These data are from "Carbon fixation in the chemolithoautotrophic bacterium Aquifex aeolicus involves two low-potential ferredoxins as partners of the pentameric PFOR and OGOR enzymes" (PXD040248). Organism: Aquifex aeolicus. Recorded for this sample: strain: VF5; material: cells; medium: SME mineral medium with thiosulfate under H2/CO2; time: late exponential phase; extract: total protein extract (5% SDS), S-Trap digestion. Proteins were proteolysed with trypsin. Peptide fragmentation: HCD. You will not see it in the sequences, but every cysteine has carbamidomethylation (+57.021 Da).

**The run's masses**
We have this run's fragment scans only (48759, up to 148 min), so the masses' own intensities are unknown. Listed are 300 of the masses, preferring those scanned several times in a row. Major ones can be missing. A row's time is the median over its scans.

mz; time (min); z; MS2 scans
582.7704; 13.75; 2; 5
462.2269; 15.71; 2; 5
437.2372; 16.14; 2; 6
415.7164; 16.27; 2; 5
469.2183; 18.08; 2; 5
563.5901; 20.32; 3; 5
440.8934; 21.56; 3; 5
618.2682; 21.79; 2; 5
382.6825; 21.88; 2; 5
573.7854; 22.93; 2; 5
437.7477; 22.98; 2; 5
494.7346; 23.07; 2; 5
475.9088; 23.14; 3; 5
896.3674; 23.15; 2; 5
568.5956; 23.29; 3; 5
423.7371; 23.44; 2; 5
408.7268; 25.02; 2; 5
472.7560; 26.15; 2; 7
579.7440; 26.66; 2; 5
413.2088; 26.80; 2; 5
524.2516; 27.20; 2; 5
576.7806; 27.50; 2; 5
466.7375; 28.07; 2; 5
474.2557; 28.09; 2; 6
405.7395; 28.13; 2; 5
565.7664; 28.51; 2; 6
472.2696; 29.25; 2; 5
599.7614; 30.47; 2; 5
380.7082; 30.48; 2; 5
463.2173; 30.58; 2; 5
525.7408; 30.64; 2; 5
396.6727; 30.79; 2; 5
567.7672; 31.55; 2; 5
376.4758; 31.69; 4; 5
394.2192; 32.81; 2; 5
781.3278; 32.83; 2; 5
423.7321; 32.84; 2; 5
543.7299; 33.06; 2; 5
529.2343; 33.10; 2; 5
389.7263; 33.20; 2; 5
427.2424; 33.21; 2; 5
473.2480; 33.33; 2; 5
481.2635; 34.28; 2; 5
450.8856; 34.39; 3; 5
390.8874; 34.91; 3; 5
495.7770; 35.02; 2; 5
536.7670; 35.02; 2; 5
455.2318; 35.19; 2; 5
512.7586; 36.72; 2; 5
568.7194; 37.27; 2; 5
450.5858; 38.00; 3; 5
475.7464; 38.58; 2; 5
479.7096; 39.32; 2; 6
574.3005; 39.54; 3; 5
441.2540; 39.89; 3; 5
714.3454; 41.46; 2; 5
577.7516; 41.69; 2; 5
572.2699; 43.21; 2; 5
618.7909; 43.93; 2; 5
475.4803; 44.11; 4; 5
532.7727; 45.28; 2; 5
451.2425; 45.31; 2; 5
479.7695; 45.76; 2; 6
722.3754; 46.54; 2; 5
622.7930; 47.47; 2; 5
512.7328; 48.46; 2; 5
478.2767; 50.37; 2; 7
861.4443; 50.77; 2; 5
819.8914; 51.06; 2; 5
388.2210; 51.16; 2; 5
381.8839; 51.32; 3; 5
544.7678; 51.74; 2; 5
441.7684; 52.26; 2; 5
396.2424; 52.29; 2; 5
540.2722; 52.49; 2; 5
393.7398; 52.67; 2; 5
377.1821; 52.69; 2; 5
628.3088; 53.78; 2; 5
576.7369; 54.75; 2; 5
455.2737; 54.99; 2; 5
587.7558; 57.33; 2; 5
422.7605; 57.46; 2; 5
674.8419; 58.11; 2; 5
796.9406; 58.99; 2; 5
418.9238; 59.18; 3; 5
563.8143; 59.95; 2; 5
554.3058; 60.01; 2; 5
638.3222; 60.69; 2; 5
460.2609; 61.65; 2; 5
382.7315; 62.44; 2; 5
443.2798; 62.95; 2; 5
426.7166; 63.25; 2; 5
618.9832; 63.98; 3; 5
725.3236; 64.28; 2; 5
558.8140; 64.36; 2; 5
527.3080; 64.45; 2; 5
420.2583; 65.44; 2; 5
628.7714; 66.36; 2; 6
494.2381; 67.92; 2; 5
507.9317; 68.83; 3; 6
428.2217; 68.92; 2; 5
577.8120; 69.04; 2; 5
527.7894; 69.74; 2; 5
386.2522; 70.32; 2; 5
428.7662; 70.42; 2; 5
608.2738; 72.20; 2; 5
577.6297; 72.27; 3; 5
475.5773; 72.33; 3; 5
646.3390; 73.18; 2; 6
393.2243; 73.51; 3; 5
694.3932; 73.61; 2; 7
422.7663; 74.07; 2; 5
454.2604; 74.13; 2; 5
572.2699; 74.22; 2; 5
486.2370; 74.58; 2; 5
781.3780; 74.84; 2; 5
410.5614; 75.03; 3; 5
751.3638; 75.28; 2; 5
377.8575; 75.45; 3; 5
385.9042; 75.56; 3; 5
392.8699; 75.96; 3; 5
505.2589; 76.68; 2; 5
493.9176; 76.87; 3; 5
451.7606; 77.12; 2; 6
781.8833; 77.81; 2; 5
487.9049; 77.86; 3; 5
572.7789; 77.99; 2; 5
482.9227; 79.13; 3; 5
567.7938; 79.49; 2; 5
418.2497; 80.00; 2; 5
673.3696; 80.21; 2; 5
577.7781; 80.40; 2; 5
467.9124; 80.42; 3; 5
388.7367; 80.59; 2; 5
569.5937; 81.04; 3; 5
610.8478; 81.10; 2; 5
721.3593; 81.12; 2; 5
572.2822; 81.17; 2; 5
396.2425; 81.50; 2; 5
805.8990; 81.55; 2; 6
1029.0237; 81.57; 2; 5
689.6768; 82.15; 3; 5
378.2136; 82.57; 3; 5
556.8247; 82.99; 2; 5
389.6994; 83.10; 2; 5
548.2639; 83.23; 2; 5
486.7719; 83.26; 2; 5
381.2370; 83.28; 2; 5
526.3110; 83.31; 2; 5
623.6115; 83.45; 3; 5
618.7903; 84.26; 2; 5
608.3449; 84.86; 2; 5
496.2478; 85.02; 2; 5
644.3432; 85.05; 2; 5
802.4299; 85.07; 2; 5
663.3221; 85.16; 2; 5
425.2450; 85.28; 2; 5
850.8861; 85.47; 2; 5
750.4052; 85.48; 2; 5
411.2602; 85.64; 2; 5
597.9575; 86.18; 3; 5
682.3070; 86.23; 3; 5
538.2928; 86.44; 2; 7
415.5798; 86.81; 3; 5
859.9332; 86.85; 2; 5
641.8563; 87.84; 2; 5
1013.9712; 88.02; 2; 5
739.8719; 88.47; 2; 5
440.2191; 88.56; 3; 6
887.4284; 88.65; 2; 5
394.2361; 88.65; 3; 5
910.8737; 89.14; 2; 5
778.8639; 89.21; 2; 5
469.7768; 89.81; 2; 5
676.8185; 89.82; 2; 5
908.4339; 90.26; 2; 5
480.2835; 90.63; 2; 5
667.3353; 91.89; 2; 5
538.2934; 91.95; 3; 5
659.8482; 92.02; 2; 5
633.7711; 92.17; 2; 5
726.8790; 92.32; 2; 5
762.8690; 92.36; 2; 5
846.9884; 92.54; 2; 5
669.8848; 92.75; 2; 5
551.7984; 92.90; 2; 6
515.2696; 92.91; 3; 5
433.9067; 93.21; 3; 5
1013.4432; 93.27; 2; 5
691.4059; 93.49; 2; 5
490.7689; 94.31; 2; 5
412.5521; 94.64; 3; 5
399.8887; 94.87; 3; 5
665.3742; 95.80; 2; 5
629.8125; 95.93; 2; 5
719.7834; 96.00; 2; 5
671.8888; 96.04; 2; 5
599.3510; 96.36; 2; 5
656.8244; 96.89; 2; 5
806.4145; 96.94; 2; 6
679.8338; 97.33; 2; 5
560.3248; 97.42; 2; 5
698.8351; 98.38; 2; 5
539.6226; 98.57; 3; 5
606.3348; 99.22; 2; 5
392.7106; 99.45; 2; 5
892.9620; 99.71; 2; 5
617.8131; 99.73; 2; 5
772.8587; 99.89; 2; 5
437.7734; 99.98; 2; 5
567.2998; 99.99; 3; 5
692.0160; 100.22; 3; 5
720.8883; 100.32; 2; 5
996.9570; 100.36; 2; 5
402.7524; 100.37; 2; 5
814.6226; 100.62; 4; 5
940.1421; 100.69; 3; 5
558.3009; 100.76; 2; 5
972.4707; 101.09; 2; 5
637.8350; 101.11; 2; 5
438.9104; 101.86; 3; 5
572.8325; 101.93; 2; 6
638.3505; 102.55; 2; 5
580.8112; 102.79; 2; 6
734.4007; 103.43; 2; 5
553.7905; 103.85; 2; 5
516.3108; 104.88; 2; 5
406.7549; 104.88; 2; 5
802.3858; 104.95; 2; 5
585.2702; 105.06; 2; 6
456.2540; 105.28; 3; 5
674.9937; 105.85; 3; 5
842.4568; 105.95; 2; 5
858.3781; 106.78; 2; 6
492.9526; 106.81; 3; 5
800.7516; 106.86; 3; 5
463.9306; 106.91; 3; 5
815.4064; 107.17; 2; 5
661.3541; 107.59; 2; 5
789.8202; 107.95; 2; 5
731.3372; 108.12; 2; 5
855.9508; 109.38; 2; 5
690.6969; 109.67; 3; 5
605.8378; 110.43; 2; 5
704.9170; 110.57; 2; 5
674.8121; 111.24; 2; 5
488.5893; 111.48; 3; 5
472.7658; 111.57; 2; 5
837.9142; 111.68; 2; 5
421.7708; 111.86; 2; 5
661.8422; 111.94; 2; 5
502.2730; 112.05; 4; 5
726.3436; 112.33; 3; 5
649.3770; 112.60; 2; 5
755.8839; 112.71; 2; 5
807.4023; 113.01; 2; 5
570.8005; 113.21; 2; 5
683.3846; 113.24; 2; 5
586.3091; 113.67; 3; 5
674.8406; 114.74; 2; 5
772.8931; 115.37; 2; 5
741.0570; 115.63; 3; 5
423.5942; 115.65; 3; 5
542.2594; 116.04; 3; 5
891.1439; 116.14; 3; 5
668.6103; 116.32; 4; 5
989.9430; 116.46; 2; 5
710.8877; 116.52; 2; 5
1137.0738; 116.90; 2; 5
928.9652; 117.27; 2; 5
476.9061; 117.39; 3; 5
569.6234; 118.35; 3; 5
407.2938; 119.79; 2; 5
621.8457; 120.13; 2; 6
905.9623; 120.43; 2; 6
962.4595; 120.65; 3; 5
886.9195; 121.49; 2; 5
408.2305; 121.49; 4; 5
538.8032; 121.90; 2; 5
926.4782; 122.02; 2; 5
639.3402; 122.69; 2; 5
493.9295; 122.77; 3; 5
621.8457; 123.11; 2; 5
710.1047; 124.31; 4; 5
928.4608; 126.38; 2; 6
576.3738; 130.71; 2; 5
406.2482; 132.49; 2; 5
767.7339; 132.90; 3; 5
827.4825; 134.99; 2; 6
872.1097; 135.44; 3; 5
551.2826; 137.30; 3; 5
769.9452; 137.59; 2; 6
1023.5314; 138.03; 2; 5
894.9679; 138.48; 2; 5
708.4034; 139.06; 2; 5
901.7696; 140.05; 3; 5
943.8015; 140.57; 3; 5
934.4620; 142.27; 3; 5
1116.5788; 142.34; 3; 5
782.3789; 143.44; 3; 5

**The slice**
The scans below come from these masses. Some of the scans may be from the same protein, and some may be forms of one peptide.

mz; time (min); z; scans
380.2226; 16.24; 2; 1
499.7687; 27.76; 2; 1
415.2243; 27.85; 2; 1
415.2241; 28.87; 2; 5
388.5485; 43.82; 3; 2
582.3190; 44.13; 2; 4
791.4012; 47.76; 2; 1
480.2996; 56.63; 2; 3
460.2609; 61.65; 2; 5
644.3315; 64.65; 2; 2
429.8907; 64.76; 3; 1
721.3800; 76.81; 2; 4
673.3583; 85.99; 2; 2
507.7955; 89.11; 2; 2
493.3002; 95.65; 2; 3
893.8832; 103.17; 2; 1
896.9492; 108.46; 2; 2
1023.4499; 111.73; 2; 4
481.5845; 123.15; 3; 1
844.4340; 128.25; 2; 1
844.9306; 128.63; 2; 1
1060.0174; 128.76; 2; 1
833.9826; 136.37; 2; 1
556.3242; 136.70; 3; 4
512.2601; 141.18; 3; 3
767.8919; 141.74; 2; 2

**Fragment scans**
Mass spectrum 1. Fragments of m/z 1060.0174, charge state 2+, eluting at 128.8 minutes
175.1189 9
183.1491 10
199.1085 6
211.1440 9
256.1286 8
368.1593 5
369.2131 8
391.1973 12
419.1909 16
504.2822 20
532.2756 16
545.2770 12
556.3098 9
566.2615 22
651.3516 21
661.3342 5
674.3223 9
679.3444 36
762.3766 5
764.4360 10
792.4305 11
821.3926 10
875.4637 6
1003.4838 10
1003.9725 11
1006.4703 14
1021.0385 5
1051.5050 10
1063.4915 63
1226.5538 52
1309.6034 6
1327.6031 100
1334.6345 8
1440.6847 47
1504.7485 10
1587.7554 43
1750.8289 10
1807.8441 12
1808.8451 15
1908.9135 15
Best candidate: LPTGYFITYGGQFENQQR (near certain)
Peak labels:
* 175.1189 = y1
* 183.1491 = a2
* 199.1085 = internal-PT
* 211.1440 = b2
* 256.1286 = internal-PTG
* 368.1593 = internal-GYF
* 369.2131 = b4
* 419.1909 = internal-PTGY
* 504.2822 = a5
* 532.2756 = b5
* 545.2770 = y4
* 566.2615 = internal-PTGYF
* 651.3516 = a6
* 661.3342 = b6-18
* 674.3223 = y5
* 679.3444 = b6
* 764.4360 = a7
* 792.4305 = b7
* 821.3926 = y6
* 875.4637 = b8-18
* 1006.4703 = y8
* 1051.5050 = parent-17^2+
* 1063.4915 = y9
* 1226.5538 = y10
* 1309.6034 = y11-18
* 1327.6031 = y11
* 1440.6847 = y12
* 1587.7554 = y13
* 1750.8289 = y14
* 1807.8441 = y15
* 1808.8451 = y15 iso1

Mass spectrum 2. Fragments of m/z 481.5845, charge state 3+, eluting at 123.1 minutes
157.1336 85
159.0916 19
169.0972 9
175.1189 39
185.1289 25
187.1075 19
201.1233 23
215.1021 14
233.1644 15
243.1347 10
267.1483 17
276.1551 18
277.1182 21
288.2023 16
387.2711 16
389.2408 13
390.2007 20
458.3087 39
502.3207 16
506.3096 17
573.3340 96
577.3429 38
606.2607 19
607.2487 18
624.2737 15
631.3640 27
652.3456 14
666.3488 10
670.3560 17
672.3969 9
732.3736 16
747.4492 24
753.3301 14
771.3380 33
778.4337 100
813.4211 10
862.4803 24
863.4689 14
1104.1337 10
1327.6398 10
Best candidate: QHGVSDFVDAVLR (near certain)
Peak labels:
* 175.1189 = y1
* 288.2023 = y2
* 387.2711 = y3
* 458.3087 = y4
* 573.3340 = y5
* 606.2607 = b6-18
* 607.2487 = b6-17
* 624.2737 = b6
* 672.3969 = y6
* 753.3301 = b7-18
* 771.3380 = b7
Another precursor seems to contribute: ALFELLEK (2+), giving b2 185.1289, y2 276.1551, y3 389.2408, y4 502.3207, y5 631.3640, y6 778.4337

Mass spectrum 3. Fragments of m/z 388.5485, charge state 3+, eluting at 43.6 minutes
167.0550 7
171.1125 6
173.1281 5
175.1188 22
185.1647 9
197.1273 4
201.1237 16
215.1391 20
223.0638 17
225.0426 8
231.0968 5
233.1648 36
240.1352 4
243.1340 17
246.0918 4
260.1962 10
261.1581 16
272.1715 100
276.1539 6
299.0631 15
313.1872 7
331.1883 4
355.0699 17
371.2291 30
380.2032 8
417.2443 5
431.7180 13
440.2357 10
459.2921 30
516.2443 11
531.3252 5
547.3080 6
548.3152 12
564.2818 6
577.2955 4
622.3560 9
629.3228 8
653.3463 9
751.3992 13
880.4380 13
Best candidate: GLIEEYPSKK (near certain)
Peak labels:
* 171.1125 = b2
* 431.7180 = y7-18^2+
* 459.2921 = y4
* 622.3560 = y5
* 751.3992 = y6
* 880.4380 = y7

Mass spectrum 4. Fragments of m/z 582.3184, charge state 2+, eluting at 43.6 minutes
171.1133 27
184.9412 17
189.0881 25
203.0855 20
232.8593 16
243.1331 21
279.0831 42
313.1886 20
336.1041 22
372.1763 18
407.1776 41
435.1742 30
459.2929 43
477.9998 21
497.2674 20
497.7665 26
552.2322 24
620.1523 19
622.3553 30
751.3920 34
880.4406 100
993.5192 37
Same neutral mass as scan 3, in a different charge state and at about the same time. The peaks in common include scan 3's b2, y4, y5, y6 and y7.
Best candidate: GLIEEYPSKK (near certain)
Peak labels:
* 171.1133 = b2
* 243.1331 = internal-IE
* 313.1886 = internal-PSK
* 372.1763 = internal-IEE
* 459.2929 = y4
* 497.2674 = y8^2+
* 497.7665 = y8^2+ iso1
* 622.3553 = y5
* 751.3920 = y6
* 880.4406 = y7
* 993.5192 = y8

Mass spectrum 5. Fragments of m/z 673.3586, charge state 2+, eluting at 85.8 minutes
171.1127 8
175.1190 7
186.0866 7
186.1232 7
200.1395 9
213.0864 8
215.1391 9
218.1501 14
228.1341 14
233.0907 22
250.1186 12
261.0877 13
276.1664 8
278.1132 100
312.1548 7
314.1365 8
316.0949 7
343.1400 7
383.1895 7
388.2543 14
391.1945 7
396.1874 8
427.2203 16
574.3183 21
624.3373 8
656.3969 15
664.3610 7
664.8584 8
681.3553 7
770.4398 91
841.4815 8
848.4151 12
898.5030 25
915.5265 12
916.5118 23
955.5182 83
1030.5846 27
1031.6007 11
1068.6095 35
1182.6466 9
Best candidate: YNLGGAPVGELQK (near certain)
Peak labels:
* 171.1127 = internal-LG
* 186.0866 = internal-GGA
* 200.1395 = internal-NL-28
* 228.1341 = internal-NL
* 250.1186 = a2
* 261.0877 = b2-17
* 278.1132 = b2
* 383.1895 = internal-PVGE
* 388.2543 = y3
* 391.1945 = b3
* 574.3183 = y5
* 624.3373 = internal-PVGELQ
* 664.3610 = parent-18^2+
* 664.8584 = parent-18^2+ iso1
* 770.4398 = y7
* 841.4815 = y8
* 898.5030 = y9
* 955.5182 = y10
* 1068.6095 = y11
* 1182.6466 = y12

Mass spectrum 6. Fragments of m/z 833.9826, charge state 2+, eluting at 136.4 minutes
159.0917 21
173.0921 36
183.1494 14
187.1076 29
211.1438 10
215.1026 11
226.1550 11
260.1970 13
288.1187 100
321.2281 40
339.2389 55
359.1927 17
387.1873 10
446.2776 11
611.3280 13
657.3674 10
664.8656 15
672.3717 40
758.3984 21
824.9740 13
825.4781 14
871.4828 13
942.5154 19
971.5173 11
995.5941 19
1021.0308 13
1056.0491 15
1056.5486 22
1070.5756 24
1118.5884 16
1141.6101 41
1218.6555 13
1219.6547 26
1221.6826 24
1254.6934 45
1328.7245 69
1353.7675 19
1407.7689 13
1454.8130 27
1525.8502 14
Best candidate: KPIPLFGEIPEWLK (near certain)
Peak labels:
* 159.0917 = imm W
* 183.1494 = internal-PI-28
* 211.1438 = internal-PI
* 226.1550 = b2
* 260.1970 = y2
* 321.2281 = b3-18
* 339.2389 = b3
* 446.2776 = y3
* 664.8656 = y11^2+
* 672.3717 = y5
* 824.9740 = parent-18^2+
* 825.4781 = parent-18^2+ iso1
* 971.5173 = y8
* 995.5941 = b9
* 1118.5884 = y9
* 1221.6826 = b11
* 1328.7245 = y11
* 1407.7689 = b12

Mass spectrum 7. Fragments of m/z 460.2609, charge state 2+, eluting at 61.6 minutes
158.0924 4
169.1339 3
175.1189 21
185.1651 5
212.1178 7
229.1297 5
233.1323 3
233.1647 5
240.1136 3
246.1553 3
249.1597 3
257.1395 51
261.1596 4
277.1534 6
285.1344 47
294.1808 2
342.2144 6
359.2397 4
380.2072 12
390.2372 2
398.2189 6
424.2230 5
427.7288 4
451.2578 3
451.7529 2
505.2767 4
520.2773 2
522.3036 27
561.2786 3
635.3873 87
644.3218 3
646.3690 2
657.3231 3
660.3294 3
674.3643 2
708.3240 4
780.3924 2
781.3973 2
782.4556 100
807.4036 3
Best candidate: HFIYLAR (near certain)
Peak labels:
* 158.0924 = y1-17
* 175.1189 = y1
* 229.1297 = y2-17
* 233.1647 = internal-FI-28
* 246.1553 = y2
* 249.1597 = internal-IY-28
* 257.1395 = a2
* 261.1596 = internal-FI
* 277.1534 = internal-IY
* 285.1344 = b2
* 342.2144 = y3-17
* 359.2397 = y3
* 380.2072 = b3-18
* 390.2372 = internal-IYL
* 398.2189 = b3
* 424.2230 = internal-FIY
* 451.2578 = parent-18^2+
* 505.2767 = y4-17
* 522.3036 = y4
* 561.2786 = b4
* 635.3873 = y5
* 646.3690 = a5
* 674.3643 = b5
* 782.4556 = y6

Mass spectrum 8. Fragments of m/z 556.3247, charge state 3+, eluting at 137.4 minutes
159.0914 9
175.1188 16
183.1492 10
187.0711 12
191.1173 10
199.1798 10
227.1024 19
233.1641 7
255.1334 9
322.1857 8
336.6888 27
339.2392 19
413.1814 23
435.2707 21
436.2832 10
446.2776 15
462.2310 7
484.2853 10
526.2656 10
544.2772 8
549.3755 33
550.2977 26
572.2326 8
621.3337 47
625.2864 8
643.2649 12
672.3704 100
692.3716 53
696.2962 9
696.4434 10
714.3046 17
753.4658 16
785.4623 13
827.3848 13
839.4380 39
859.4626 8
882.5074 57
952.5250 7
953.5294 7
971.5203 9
Same neutral mass as scan 6, at another charge. The peaks in common include scan 6's b3, y3, y5 and y8.
Best candidate: KPIPLFGEIPEWLK (near certain)
Peak labels:
* 159.0914 = imm W
* 187.0711 = internal-GE
* 227.1024 = internal-PE
* 336.6888 = y5^2+
* 339.2392 = b3
* 413.1814 = internal-PEW
* 446.2776 = y3
* 526.2656 = internal-IPEW
* 544.2772 = internal-PLFGE
* 549.3755 = b5
* 672.3704 = y5
* 696.4434 = b6
* 753.4658 = b7
* 785.4623 = y6
* 882.5074 = b8
* 971.5203 = y8
Another precursor seems to contribute: AGAGGEEAALFAADLFR (3+), giving y1 175.1188, y2 322.1857, y3 435.2707, y4 550.2977, b7 572.2326, y5 621.3337, b8 643.2649, y6 692.3716, b9 714.3046, b10 827.3848, y7 839.4380, y8 952.5250

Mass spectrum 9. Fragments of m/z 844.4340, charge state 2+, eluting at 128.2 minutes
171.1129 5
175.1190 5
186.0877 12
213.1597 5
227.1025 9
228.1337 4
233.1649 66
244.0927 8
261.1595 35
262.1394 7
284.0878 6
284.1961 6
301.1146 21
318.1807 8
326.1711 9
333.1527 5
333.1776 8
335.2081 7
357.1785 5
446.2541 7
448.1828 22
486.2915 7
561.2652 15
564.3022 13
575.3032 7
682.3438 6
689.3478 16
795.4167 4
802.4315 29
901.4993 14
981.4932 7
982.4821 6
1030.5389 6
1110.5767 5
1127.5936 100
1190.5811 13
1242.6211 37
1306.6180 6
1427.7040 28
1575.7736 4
Best candidate: IFGQDPEVLNELADK (near certain)
Peak labels:
* 186.0877 = internal-GQ
* 213.1597 = internal-VL
* 227.1025 = internal-PE
* 228.1337 = internal-LN
* 233.1649 = a2
* 244.0927 = internal-QD
* 261.1595 = b2
* 262.1394 = y2
* 301.1146 = internal-GQD
* 318.1807 = b3
* 326.1711 = internal-PEV
* 333.1527 = internal-FGQ
* 333.1776 = y3
* 357.1785 = internal-LNE
* 446.2541 = y4
* 448.1828 = internal-FGQD
* 561.2652 = b5
* 564.3022 = y10^2+
* 575.3032 = y5
* 682.3438 = internal-PEVLNE
* 689.3478 = y6
* 802.4315 = y7
* 901.4993 = y8
* 981.4932 = b9-18
* 982.4821 = b9-17
* 1030.5389 = y9
* 1110.5767 = y10-17
* 1127.5936 = y10
* 1427.7040 = y13

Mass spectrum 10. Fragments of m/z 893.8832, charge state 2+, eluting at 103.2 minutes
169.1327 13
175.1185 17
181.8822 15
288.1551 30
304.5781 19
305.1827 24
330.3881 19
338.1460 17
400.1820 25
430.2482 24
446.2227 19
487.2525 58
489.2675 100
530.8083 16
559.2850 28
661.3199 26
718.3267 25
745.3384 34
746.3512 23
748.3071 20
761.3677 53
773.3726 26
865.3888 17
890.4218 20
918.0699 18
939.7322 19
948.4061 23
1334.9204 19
Best candidate: unassigned

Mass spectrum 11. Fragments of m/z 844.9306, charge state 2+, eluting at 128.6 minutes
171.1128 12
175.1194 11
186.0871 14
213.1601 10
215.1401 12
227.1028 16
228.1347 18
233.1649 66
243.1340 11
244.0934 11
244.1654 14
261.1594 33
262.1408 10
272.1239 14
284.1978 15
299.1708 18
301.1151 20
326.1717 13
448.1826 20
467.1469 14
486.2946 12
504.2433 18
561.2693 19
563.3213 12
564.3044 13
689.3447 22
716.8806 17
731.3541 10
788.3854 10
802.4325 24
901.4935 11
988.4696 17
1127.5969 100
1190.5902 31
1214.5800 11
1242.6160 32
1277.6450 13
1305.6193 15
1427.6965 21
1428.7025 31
Best candidate: IFGQDPEVLNELADK as its M+1 isotope (near certain)
Peak labels:
* 186.0871 = internal-GQ
* 213.1601 = internal-VL
* 215.1401 = internal-EL-28
* 227.1028 = internal-PE
* 228.1347 = internal-LN
* 233.1649 = a2
* 243.1340 = internal-EL
* 244.0934 = internal-QD
* 261.1594 = b2
* 262.1408 = y2
* 301.1151 = internal-GQD
* 326.1717 = internal-PEV
* 448.1826 = internal-FGQD
* 561.2693 = b5
* 564.3044 = y10^2+
* 689.3447 = y6
* 802.4325 = y7
* 901.4935 = y8
* 1127.5969 = y10
* 1242.6160 = b11
* 1427.6965 = y13
* 1428.7025 = y13 iso1

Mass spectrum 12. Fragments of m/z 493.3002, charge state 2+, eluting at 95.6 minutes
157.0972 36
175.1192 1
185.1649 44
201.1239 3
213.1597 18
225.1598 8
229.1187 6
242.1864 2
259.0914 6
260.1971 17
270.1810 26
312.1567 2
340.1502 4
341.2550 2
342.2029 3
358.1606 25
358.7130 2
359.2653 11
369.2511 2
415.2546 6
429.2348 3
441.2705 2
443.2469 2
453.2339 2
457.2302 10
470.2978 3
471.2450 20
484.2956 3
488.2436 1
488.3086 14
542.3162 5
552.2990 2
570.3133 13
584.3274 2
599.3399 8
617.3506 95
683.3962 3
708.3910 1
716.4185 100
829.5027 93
Best candidate: GVLVEEVLK (near certain)
Peak labels:
* 157.0972 = b2
* 185.1649 = internal-VL-28
* 201.1239 = internal-VE-28
* 213.1597 = internal-VL
* 229.1187 = internal-VE
* 242.1864 = a3
* 259.0914 = internal-EE
* 260.1971 = y2
* 270.1810 = b3
* 340.1502 = internal-VEE-18
* 341.2550 = y3-18
* 342.2029 = internal-LVE
* 358.1606 = internal-VEE
* 358.7130 = y6^2+
* 359.2653 = y3
* 369.2511 = b4
* 415.2546 = y7^2+
* 441.2705 = internal-VLVE
* 457.2302 = internal-VEEV
* 470.2978 = y4-18
* 471.2450 = internal-LVEE
* 484.2956 = parent-18^2+
* 488.3086 = y4
* 599.3399 = y5-18
* 617.3506 = y5
* 708.3910 = b7-18
* 716.4185 = y6
* 829.5027 = y7

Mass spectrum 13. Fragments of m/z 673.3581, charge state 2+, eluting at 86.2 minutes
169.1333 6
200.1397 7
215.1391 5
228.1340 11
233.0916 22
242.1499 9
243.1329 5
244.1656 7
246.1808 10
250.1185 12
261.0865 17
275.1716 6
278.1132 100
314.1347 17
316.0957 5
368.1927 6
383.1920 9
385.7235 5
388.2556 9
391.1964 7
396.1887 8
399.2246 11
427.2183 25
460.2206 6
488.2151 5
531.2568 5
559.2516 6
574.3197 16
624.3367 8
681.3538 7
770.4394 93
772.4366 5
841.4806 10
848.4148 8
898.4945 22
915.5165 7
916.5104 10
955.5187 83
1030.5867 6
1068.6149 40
Same precursor as scan 5 and at about the same time. Recurring here: scan 5's b3, y3, y5, y7, y8, y9, y10 and y11.
Best candidate: YNLGGAPVGELQK (near certain)
Peak labels:
* 200.1397 = internal-NL-28
* 215.1391 = internal-EL-28
* 228.1340 = internal-NL
* 242.1499 = internal-LQ
* 243.1329 = internal-EL
* 250.1185 = a2
* 261.0865 = b2-17
* 275.1716 = y2
* 278.1132 = b2
* 383.1920 = internal-PVGE
* 385.7235 = y7^2+
* 388.2556 = y3
* 391.1964 = b3
* 399.2246 = internal-VGEL
* 488.2151 = b5-17
* 559.2516 = b6-17
* 574.3197 = y5
* 624.3367 = internal-PVGELQ
* 770.4394 = y7
* 841.4806 = y8
* 898.4945 = y9
* 955.5187 = y10
* 1068.6149 = y11

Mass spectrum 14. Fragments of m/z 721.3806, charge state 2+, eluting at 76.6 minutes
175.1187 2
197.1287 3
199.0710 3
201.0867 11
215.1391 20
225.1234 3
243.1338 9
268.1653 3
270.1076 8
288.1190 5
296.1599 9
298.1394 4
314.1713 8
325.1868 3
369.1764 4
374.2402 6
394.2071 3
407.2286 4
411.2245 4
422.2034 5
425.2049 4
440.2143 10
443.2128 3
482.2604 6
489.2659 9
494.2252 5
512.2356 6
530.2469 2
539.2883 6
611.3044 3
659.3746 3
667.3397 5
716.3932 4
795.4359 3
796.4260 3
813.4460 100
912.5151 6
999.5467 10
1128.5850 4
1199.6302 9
Best candidate: EIAESVPGAVDVQK (near certain)
Peak labels:
* 197.1287 = internal-VP
* 201.0867 = internal-AE
* 215.1391 = a2
* 225.1234 = b2-18
* 243.1338 = b2
* 270.1076 = internal-AES-18
* 288.1190 = internal-AES
* 296.1599 = b3-18
* 314.1713 = b3
* 325.1868 = internal-VPGA
* 374.2402 = y3
* 407.2286 = y8^2+
* 425.2049 = b4-18
* 440.2143 = internal-PGAVD
* 443.2128 = b4
* 489.2659 = y4
* 512.2356 = b5-18
* 530.2469 = b5
* 611.3044 = b6-18
* 659.3746 = y6
* 716.3932 = y7
* 795.4359 = y8-18
* 796.4260 = y8-17
* 813.4460 = y8
* 912.5151 = y9
* 999.5467 = y10
* 1128.5850 = y11
* 1199.6302 = y12

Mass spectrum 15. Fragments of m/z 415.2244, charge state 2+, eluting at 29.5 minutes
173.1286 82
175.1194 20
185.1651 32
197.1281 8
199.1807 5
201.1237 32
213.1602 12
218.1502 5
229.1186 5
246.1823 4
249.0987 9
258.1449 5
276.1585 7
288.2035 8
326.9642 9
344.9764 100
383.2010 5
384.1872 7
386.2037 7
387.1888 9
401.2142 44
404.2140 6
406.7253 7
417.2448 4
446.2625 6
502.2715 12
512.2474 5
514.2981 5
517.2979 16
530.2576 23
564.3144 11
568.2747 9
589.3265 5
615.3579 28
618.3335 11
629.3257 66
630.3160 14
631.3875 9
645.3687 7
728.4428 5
Best candidate: SLVEPER (near certain)
Peak labels:
* 173.1286 = a2
* 175.1194 = y1
* 185.1651 = internal-LV-28
* 201.1237 = b2
* 213.1602 = internal-LV
* 229.1186 = internal-VE
* 383.2010 = y3-18
* 384.1872 = y3-17
* 401.2142 = y3
* 512.2474 = y4-18
* 530.2576 = y4
* 629.3257 = y5

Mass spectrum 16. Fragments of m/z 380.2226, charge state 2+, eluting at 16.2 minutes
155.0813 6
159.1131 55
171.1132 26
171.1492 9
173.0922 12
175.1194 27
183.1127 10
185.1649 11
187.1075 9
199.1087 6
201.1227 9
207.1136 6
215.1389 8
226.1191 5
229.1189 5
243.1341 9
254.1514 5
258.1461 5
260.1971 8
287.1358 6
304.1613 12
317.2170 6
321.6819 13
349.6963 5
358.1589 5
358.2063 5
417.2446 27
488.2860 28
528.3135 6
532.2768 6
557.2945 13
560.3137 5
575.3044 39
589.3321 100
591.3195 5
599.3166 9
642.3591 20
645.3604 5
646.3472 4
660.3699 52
Best candidate: VATAIER (near certain)
Peak labels:
* 155.0813 = internal-AT-18
* 171.1132 = b2
* 173.0922 = internal-AT
* 175.1194 = y1
* 215.1389 = internal-IE-28
* 243.1341 = internal-IE
* 254.1514 = b3-18
* 287.1358 = y2-17
* 304.1613 = y2
* 321.6819 = y6-18^2+
* 417.2446 = y3
* 488.2860 = y4
* 589.3321 = y5
* 642.3591 = y6-18
* 660.3699 = y6

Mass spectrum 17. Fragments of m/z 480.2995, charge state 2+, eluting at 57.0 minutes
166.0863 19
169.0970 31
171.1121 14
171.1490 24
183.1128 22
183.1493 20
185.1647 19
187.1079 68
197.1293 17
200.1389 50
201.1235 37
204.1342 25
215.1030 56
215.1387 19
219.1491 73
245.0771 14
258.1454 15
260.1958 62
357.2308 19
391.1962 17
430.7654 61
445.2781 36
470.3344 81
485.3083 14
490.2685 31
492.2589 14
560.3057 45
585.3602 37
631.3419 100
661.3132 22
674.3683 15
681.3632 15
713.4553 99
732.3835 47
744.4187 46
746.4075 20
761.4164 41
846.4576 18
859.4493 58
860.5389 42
Best candidate: VFKDPILK (near certain)
Peak labels:
* 219.1491 = a2
* 260.1958 = y2
* 357.2308 = y6^2+
* 391.1962 = internal-FKD
* 430.7654 = y7^2+
* 470.3344 = y4
* 490.2685 = b4
* 585.3602 = y5
* 713.4553 = y6

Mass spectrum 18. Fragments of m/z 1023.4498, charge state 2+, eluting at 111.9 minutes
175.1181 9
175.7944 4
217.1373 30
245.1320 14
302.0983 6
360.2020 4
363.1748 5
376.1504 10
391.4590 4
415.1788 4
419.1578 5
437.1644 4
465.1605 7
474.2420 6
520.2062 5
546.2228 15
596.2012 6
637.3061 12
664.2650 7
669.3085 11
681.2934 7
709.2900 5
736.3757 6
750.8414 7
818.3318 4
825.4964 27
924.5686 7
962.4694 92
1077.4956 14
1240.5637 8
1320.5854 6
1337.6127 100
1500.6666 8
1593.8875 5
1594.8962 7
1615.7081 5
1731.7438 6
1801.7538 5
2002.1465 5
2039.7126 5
Best candidate: unidentified

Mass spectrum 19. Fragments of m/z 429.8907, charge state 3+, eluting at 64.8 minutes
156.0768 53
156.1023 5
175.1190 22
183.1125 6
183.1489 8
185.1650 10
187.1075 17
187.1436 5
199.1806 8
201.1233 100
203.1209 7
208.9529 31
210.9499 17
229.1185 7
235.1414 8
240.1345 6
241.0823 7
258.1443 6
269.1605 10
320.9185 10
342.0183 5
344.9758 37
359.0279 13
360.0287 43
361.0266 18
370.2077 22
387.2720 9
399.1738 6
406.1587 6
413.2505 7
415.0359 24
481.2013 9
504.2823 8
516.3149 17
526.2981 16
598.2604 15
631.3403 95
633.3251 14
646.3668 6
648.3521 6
Best candidate: KVFEEEGVTLH (near certain)
Peak labels:
* 156.0768 = y1
* 235.1414 = y4^2+
* 269.1605 = y2
* 370.2077 = y3
* 504.2823 = b4
* 526.2981 = y5
* 633.3251 = b5

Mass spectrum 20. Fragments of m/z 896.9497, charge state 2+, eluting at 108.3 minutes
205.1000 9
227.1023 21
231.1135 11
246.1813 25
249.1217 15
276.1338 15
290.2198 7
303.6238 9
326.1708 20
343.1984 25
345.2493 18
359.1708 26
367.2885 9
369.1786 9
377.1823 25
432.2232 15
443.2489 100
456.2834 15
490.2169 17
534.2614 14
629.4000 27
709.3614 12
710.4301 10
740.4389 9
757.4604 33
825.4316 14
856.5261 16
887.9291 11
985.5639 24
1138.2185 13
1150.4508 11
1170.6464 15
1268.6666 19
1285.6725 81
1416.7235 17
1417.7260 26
Best candidate: GAFTMN[+0.9840]GQEVQGNIVVK (very likely)
Peak labels:
* 231.1135 = internal-FT-18
* 246.1813 = y2
* 249.1217 = internal-FT
* 276.1338 = b3
* 345.2493 = y3
* 359.1708 = b4-18
* 377.1823 = b4
* 490.2169 = b5-18
* 629.4000 = y6
* 740.4389 = y7-17
* 757.4604 = y7
* 856.5261 = y8
* 985.5639 = y9
* 1170.6464 = y11
* 1285.6725 = y12
* 1416.7235 = y13
* 1417.7260 = y13 iso1

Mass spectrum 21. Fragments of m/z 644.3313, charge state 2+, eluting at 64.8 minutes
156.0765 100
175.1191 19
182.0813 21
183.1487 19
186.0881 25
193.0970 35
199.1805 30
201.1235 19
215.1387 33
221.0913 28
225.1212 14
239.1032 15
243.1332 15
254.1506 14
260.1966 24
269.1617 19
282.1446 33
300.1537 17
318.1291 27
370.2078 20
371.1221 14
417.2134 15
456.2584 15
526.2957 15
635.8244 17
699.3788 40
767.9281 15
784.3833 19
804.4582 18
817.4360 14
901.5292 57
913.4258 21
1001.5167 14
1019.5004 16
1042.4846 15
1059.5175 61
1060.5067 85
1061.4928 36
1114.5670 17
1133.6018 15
The same neutral mass as scan 19, at another charge and at about the same time. Shared peaks include scan 19's y1, y2, y3 and y5.
Best candidate: KVFEEEGVTLH (near certain)
Peak labels:
* 156.0765 = y1
* 269.1617 = y2
* 370.2078 = y3
* 526.2957 = y5
* 635.8244 = parent-17^2+
* 784.3833 = y7
* 913.4258 = y8
* 1019.5004 = b9
* 1042.4846 = y9-18
* 1060.5067 = y9
* 1114.5670 = b10-18

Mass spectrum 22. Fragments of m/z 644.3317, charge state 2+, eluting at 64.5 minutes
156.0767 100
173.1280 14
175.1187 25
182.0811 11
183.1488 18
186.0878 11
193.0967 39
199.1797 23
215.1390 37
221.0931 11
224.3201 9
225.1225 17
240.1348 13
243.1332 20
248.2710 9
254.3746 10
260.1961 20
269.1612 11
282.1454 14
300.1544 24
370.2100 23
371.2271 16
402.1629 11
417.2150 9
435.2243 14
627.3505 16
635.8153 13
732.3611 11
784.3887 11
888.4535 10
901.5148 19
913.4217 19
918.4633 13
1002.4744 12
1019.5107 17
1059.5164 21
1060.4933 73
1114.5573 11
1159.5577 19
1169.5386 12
Same precursor as scan 21 and at about the same time. Shared peaks include that scan's b9, y1, y2, y3, y7, y8 and y9.
Best candidate: KVFEEEGVTLH (near certain)
Peak labels:
* 156.0767 = y1
* 215.1390 = internal-TL
* 269.1612 = y2
* 370.2100 = y3
* 371.2271 = internal-GVTL
* 635.8153 = parent-17^2+
* 784.3887 = y7
* 913.4217 = y8
* 918.4633 = b8
* 1002.4744 = b9-17
* 1019.5107 = b9
* 1060.4933 = y9
* 1114.5573 = b10-18
* 1159.5577 = y10

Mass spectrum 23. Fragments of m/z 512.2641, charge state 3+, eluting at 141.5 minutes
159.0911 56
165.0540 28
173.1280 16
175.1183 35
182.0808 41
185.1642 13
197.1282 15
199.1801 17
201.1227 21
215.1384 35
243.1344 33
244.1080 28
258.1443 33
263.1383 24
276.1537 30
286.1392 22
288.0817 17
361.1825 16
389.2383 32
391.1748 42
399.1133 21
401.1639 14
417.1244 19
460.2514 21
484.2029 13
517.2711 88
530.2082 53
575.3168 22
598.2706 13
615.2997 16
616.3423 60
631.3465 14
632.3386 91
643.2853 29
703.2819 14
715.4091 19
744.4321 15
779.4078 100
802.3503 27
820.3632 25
Best candidate: IEDGDLLFGWIEK (near certain)
Peak labels:
* 159.0911 = imm W
* 215.1384 = a2
* 243.1344 = b2
* 244.1080 = internal-GW
* 258.1443 = y2-18
* 276.1537 = y2
* 286.1392 = internal-GDL
* 288.0817 = internal-DGD
* 389.2383 = y3
* 391.1748 = internal-FGW
* 401.1639 = internal-DGDL
* 417.1244 = internal-EDGD
* 530.2082 = b5
* 575.3168 = y4
* 615.2997 = a6
* 632.3386 = y5
* 643.2853 = b6
* 779.4078 = y6
Another precursor seems to contribute: FHEGYSVVVGVGER (3+), giving y1 175.1183, y3 361.1825, y4 460.2514, y5 517.2711, y6 616.3423, y7 715.4091, b7 820.3632

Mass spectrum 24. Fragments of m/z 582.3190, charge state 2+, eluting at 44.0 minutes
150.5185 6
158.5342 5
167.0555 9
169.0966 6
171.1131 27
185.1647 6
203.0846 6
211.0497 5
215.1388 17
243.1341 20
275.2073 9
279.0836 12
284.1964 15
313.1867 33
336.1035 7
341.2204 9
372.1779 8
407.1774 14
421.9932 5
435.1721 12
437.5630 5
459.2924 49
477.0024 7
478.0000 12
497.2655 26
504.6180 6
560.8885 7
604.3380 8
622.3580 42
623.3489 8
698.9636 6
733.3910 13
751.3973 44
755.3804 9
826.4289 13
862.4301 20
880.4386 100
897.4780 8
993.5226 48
Same neutral mass as scan 3, at another charge and at about the same time. Shared peaks include that scan's b2, y4, y5, y6 and y7.
Best candidate: GLIEEYPSKK (near certain)
Peak labels:
* 171.1131 = b2
* 215.1388 = internal-IE-28
* 243.1341 = internal-IE
* 275.2073 = y2
* 284.1964 = b3
* 313.1867 = internal-PSK
* 372.1779 = internal-IEE
* 459.2924 = y4
* 497.2655 = y8^2+
* 622.3580 = y5
* 733.3910 = y6-18
* 751.3973 = y6
* 862.4301 = y7-18
* 880.4386 = y7
* 993.5226 = y8

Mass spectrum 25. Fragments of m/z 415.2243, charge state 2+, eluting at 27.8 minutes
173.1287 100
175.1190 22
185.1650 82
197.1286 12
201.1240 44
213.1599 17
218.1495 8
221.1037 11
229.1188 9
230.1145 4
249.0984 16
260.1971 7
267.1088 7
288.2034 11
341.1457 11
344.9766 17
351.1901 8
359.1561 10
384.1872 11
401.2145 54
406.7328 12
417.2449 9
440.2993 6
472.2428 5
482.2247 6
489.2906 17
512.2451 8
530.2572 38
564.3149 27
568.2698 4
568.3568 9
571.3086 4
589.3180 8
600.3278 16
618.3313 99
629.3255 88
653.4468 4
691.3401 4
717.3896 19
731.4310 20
The same precursor as scan 15, but 2 min earlier. Recurring here: scan 15's b2, y1, y3, y4 and y5.
Best candidate: SLVEPER (near certain)
Peak labels:
* 173.1287 = a2
* 175.1190 = y1
* 185.1650 = internal-LV-28
* 201.1240 = b2
* 213.1599 = internal-LV
* 229.1188 = internal-VE
* 384.1872 = y3-17
* 401.2145 = y3
* 512.2451 = y4-18
* 530.2572 = y4
* 629.3255 = y5

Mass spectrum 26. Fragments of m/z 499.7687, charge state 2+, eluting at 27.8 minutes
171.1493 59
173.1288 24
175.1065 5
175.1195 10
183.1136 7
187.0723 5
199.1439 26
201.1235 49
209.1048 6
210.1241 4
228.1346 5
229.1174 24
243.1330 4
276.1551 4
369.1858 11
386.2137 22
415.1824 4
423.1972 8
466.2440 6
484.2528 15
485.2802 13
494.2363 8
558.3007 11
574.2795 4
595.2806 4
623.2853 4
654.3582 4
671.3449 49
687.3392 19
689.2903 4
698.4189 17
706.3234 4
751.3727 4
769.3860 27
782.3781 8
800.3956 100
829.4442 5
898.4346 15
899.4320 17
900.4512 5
Best candidate: VVEGEVPNR (near certain)
Peak labels:
* 171.1493 = a2
* 175.1195 = y1
* 187.0723 = internal-EG
* 199.1439 = b2
* 201.1235 = internal-VE-28
* 229.1174 = internal-VE
* 369.1858 = y3-17
* 386.2137 = y3
* 415.1824 = internal-VEGE
* 485.2802 = y4
* 671.3449 = y6
* 782.3781 = y7-18
* 800.3956 = y7

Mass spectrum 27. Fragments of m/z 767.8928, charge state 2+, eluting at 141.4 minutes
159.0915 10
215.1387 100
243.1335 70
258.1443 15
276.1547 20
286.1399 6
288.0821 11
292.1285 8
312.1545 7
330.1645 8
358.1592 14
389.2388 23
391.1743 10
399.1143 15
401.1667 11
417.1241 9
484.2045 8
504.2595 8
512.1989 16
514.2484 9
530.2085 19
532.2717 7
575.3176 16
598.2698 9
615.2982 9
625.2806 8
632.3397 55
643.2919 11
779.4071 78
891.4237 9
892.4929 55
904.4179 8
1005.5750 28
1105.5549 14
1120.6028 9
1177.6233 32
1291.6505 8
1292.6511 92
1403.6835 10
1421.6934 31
Same neutral mass as scan 23, at another charge and at about the same time. Recurring here: that scan's b2, b5, b6, y2, y3, y4, y5 and y6.
Best candidate: IEDGDLLFGWIEK (near certain)
Peak labels:
* 159.0915 = imm W
* 215.1387 = a2
* 243.1335 = b2
* 258.1443 = y2-18
* 276.1547 = y2
* 286.1399 = internal-GDL
* 288.0821 = internal-DGD
* 330.1645 = a3
* 358.1592 = b3
* 389.2388 = y3
* 391.1743 = internal-FGW
* 401.1667 = internal-DGDL
* 417.1241 = internal-EDGD
* 504.2595 = internal-LFGW
* 512.1989 = b5-18
* 530.2085 = b5
* 575.3176 = y4
* 615.2982 = a6
* 625.2806 = b6-18
* 632.3397 = y5
* 643.2919 = b6
* 779.4071 = y6
* 892.4929 = y7
* 1005.5750 = y8
* 1120.6028 = y9
* 1177.6233 = y10
* 1292.6511 = y11
* 1403.6835 = y12-18
* 1421.6934 = y12

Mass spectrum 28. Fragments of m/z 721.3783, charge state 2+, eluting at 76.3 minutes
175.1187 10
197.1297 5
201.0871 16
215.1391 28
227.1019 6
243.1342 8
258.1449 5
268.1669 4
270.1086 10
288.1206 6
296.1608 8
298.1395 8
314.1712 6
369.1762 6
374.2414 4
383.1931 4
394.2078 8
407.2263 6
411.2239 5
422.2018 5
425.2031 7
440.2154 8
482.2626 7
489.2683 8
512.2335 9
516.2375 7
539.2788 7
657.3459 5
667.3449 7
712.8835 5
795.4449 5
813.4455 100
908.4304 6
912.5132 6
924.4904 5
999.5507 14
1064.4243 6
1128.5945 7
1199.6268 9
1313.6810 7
Same precursor as scan 14 and at about the same time. Shared peaks include scan 14's y3, y4, y8, y8^2+, y9, y10, y11 and y12.
Best candidate: EIAESVPGAVDVQK (near certain)
Peak labels:
* 197.1297 = internal-VP
* 201.0871 = internal-AE
* 215.1391 = a2
* 243.1342 = b2
* 258.1449 = y2-17
* 270.1086 = internal-AES-18
* 288.1206 = internal-AES
* 296.1608 = b3-18
* 314.1712 = b3
* 374.2414 = y3
* 407.2263 = y8^2+
* 425.2031 = b4-18
* 440.2154 = internal-PGAVD
* 489.2683 = y4
* 512.2335 = b5-18
* 539.2788 = internal-PGAVDV
* 795.4449 = y8-18
* 813.4455 = y8
* 912.5132 = y9
* 999.5507 = y10
* 1128.5945 = y11
* 1199.6268 = y12

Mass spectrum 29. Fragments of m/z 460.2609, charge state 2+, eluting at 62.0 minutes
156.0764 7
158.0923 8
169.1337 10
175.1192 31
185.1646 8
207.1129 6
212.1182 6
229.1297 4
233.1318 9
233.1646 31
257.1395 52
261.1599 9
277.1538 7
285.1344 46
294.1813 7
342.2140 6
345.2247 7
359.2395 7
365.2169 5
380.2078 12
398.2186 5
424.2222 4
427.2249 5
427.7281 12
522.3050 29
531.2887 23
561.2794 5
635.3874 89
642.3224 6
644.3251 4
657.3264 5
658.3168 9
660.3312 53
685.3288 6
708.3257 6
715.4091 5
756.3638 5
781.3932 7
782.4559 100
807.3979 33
The same precursor as scan 7 and at about the same time. The peaks in common include scan 7's b2, b3, b4, y1, y3, y4, y5 and y6.
Best candidate: HFIYLAR (near certain)
Peak labels:
* 158.0923 = y1-17
* 175.1192 = y1
* 229.1297 = y2-17
* 233.1646 = internal-FI-28
* 257.1395 = a2
* 261.1599 = internal-FI
* 277.1538 = internal-IY
* 285.1344 = b2
* 342.2140 = y3-17
* 359.2395 = y3
* 380.2078 = b3-18
* 398.2186 = b3
* 424.2222 = internal-FIY
* 522.3050 = y4
* 561.2794 = b4
* 635.3874 = y5
* 782.4559 = y6

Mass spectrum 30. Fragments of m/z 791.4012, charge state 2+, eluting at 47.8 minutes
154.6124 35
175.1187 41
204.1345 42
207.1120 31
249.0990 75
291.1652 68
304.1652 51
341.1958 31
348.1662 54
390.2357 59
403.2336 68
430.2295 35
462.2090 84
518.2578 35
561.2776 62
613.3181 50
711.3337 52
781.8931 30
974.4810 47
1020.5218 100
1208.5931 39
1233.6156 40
Best candidate: no peptide assigned

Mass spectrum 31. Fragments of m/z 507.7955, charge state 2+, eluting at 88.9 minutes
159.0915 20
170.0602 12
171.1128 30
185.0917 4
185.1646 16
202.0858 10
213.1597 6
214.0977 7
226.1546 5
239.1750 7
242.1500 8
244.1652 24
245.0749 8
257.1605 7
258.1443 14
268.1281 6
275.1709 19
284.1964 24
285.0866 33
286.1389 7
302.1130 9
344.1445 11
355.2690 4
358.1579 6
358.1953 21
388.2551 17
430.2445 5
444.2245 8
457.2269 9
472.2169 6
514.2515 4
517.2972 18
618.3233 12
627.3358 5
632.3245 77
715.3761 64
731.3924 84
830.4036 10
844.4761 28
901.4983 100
Best candidate: LGLVDELQK (near certain)
Peak labels:
* 171.1128 = b2
* 185.1646 = internal-LV-28
* 213.1597 = internal-LV
* 242.1500 = internal-LQ
* 245.0749 = internal-DE
* 257.1605 = y2-18
* 258.1443 = y2-17
* 275.1709 = y2
* 284.1964 = b3
* 344.1445 = internal-VDE
* 358.1579 = internal-DEL
* 388.2551 = y3
* 457.2269 = internal-LVDE
* 517.2972 = y4
* 627.3358 = b6
* 632.3245 = y5
* 731.3924 = y6
* 844.4761 = y7
* 901.4983 = y8
Another precursor seems to contribute: WDPSTWPK (2+), giving y2 244.1652, b2 302.1130, y3 430.2445, y5 618.3233, y6 715.3761, y7 830.4036

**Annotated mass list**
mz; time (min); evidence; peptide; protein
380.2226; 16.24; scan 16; VATAIER; acrD3
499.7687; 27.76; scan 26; VVEGEVPNR; acrD3
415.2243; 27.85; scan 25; SLVEPER; hdrC
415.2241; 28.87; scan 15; SLVEPER; hdrC
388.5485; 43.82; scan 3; GLIEEYPSKK; hdrC
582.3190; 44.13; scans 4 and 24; GLIEEYPSKK; hdrC
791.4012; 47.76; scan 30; unknown; -
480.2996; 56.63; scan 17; VFKDPILK; hdrC
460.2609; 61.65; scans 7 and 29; HFIYLAR; hdrC
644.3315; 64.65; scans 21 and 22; KVFEEEGVTLH; hdrC
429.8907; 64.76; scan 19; KVFEEEGVTLH; hdrC
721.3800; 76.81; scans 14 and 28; EIAESVPGAVDVQK; acrD3
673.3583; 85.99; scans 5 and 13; YNLGGAPVGELQK; acrD3
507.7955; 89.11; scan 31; LGLVDELQK; hdrC
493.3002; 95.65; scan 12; GVLVEEVLK; hdrC
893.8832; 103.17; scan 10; unknown; -
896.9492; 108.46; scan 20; GAFTMN[+0.9840]GQEVQGNIVVK; acrD3
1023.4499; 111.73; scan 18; unknown; -
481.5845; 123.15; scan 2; QHGVSDFVDAVLR; Radical SAM core domain-containing protein (O66879)
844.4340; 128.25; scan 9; IFGQDPEVLNELADK; acrD3
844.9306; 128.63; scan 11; IFGQDPEVLNELADK as its M+1 isotope; acrD3
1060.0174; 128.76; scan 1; LPTGYFITYGGQFENQQR; acrD3
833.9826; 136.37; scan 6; KPIPLFGEIPEWLK; hdrC
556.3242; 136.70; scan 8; KPIPLFGEIPEWLK; hdrC
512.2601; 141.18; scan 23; IEDGDLLFGWIEK; hdrC
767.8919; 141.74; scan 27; IEDGDLLFGWIEK; hdrC

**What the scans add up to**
- Scans 1, 5, 9, 11, 13, 14, 16, 20, 26 and 28: 7 peptides of Cation efflux system (AcrB/AcrD/AcrF family) (acrD3, O66770). These scans cover residues 262-270, 272-288, 574-580, 670-684, 687-700, 734-746 and 835-852 of its 1019 residues.
- Scans 3, 4, 6, 7, 8, 12, 15, 17, 19, 21, 22, 23, 24, 25, 27, 29 and 31: 9 peptides of Heterodisulfide reductase subunit C (hdrC, O66717). These scans cover residues 7-13, 87-102, 123-131, 141-150, 165-177, 182-203 and 243-253 of its 253 residues.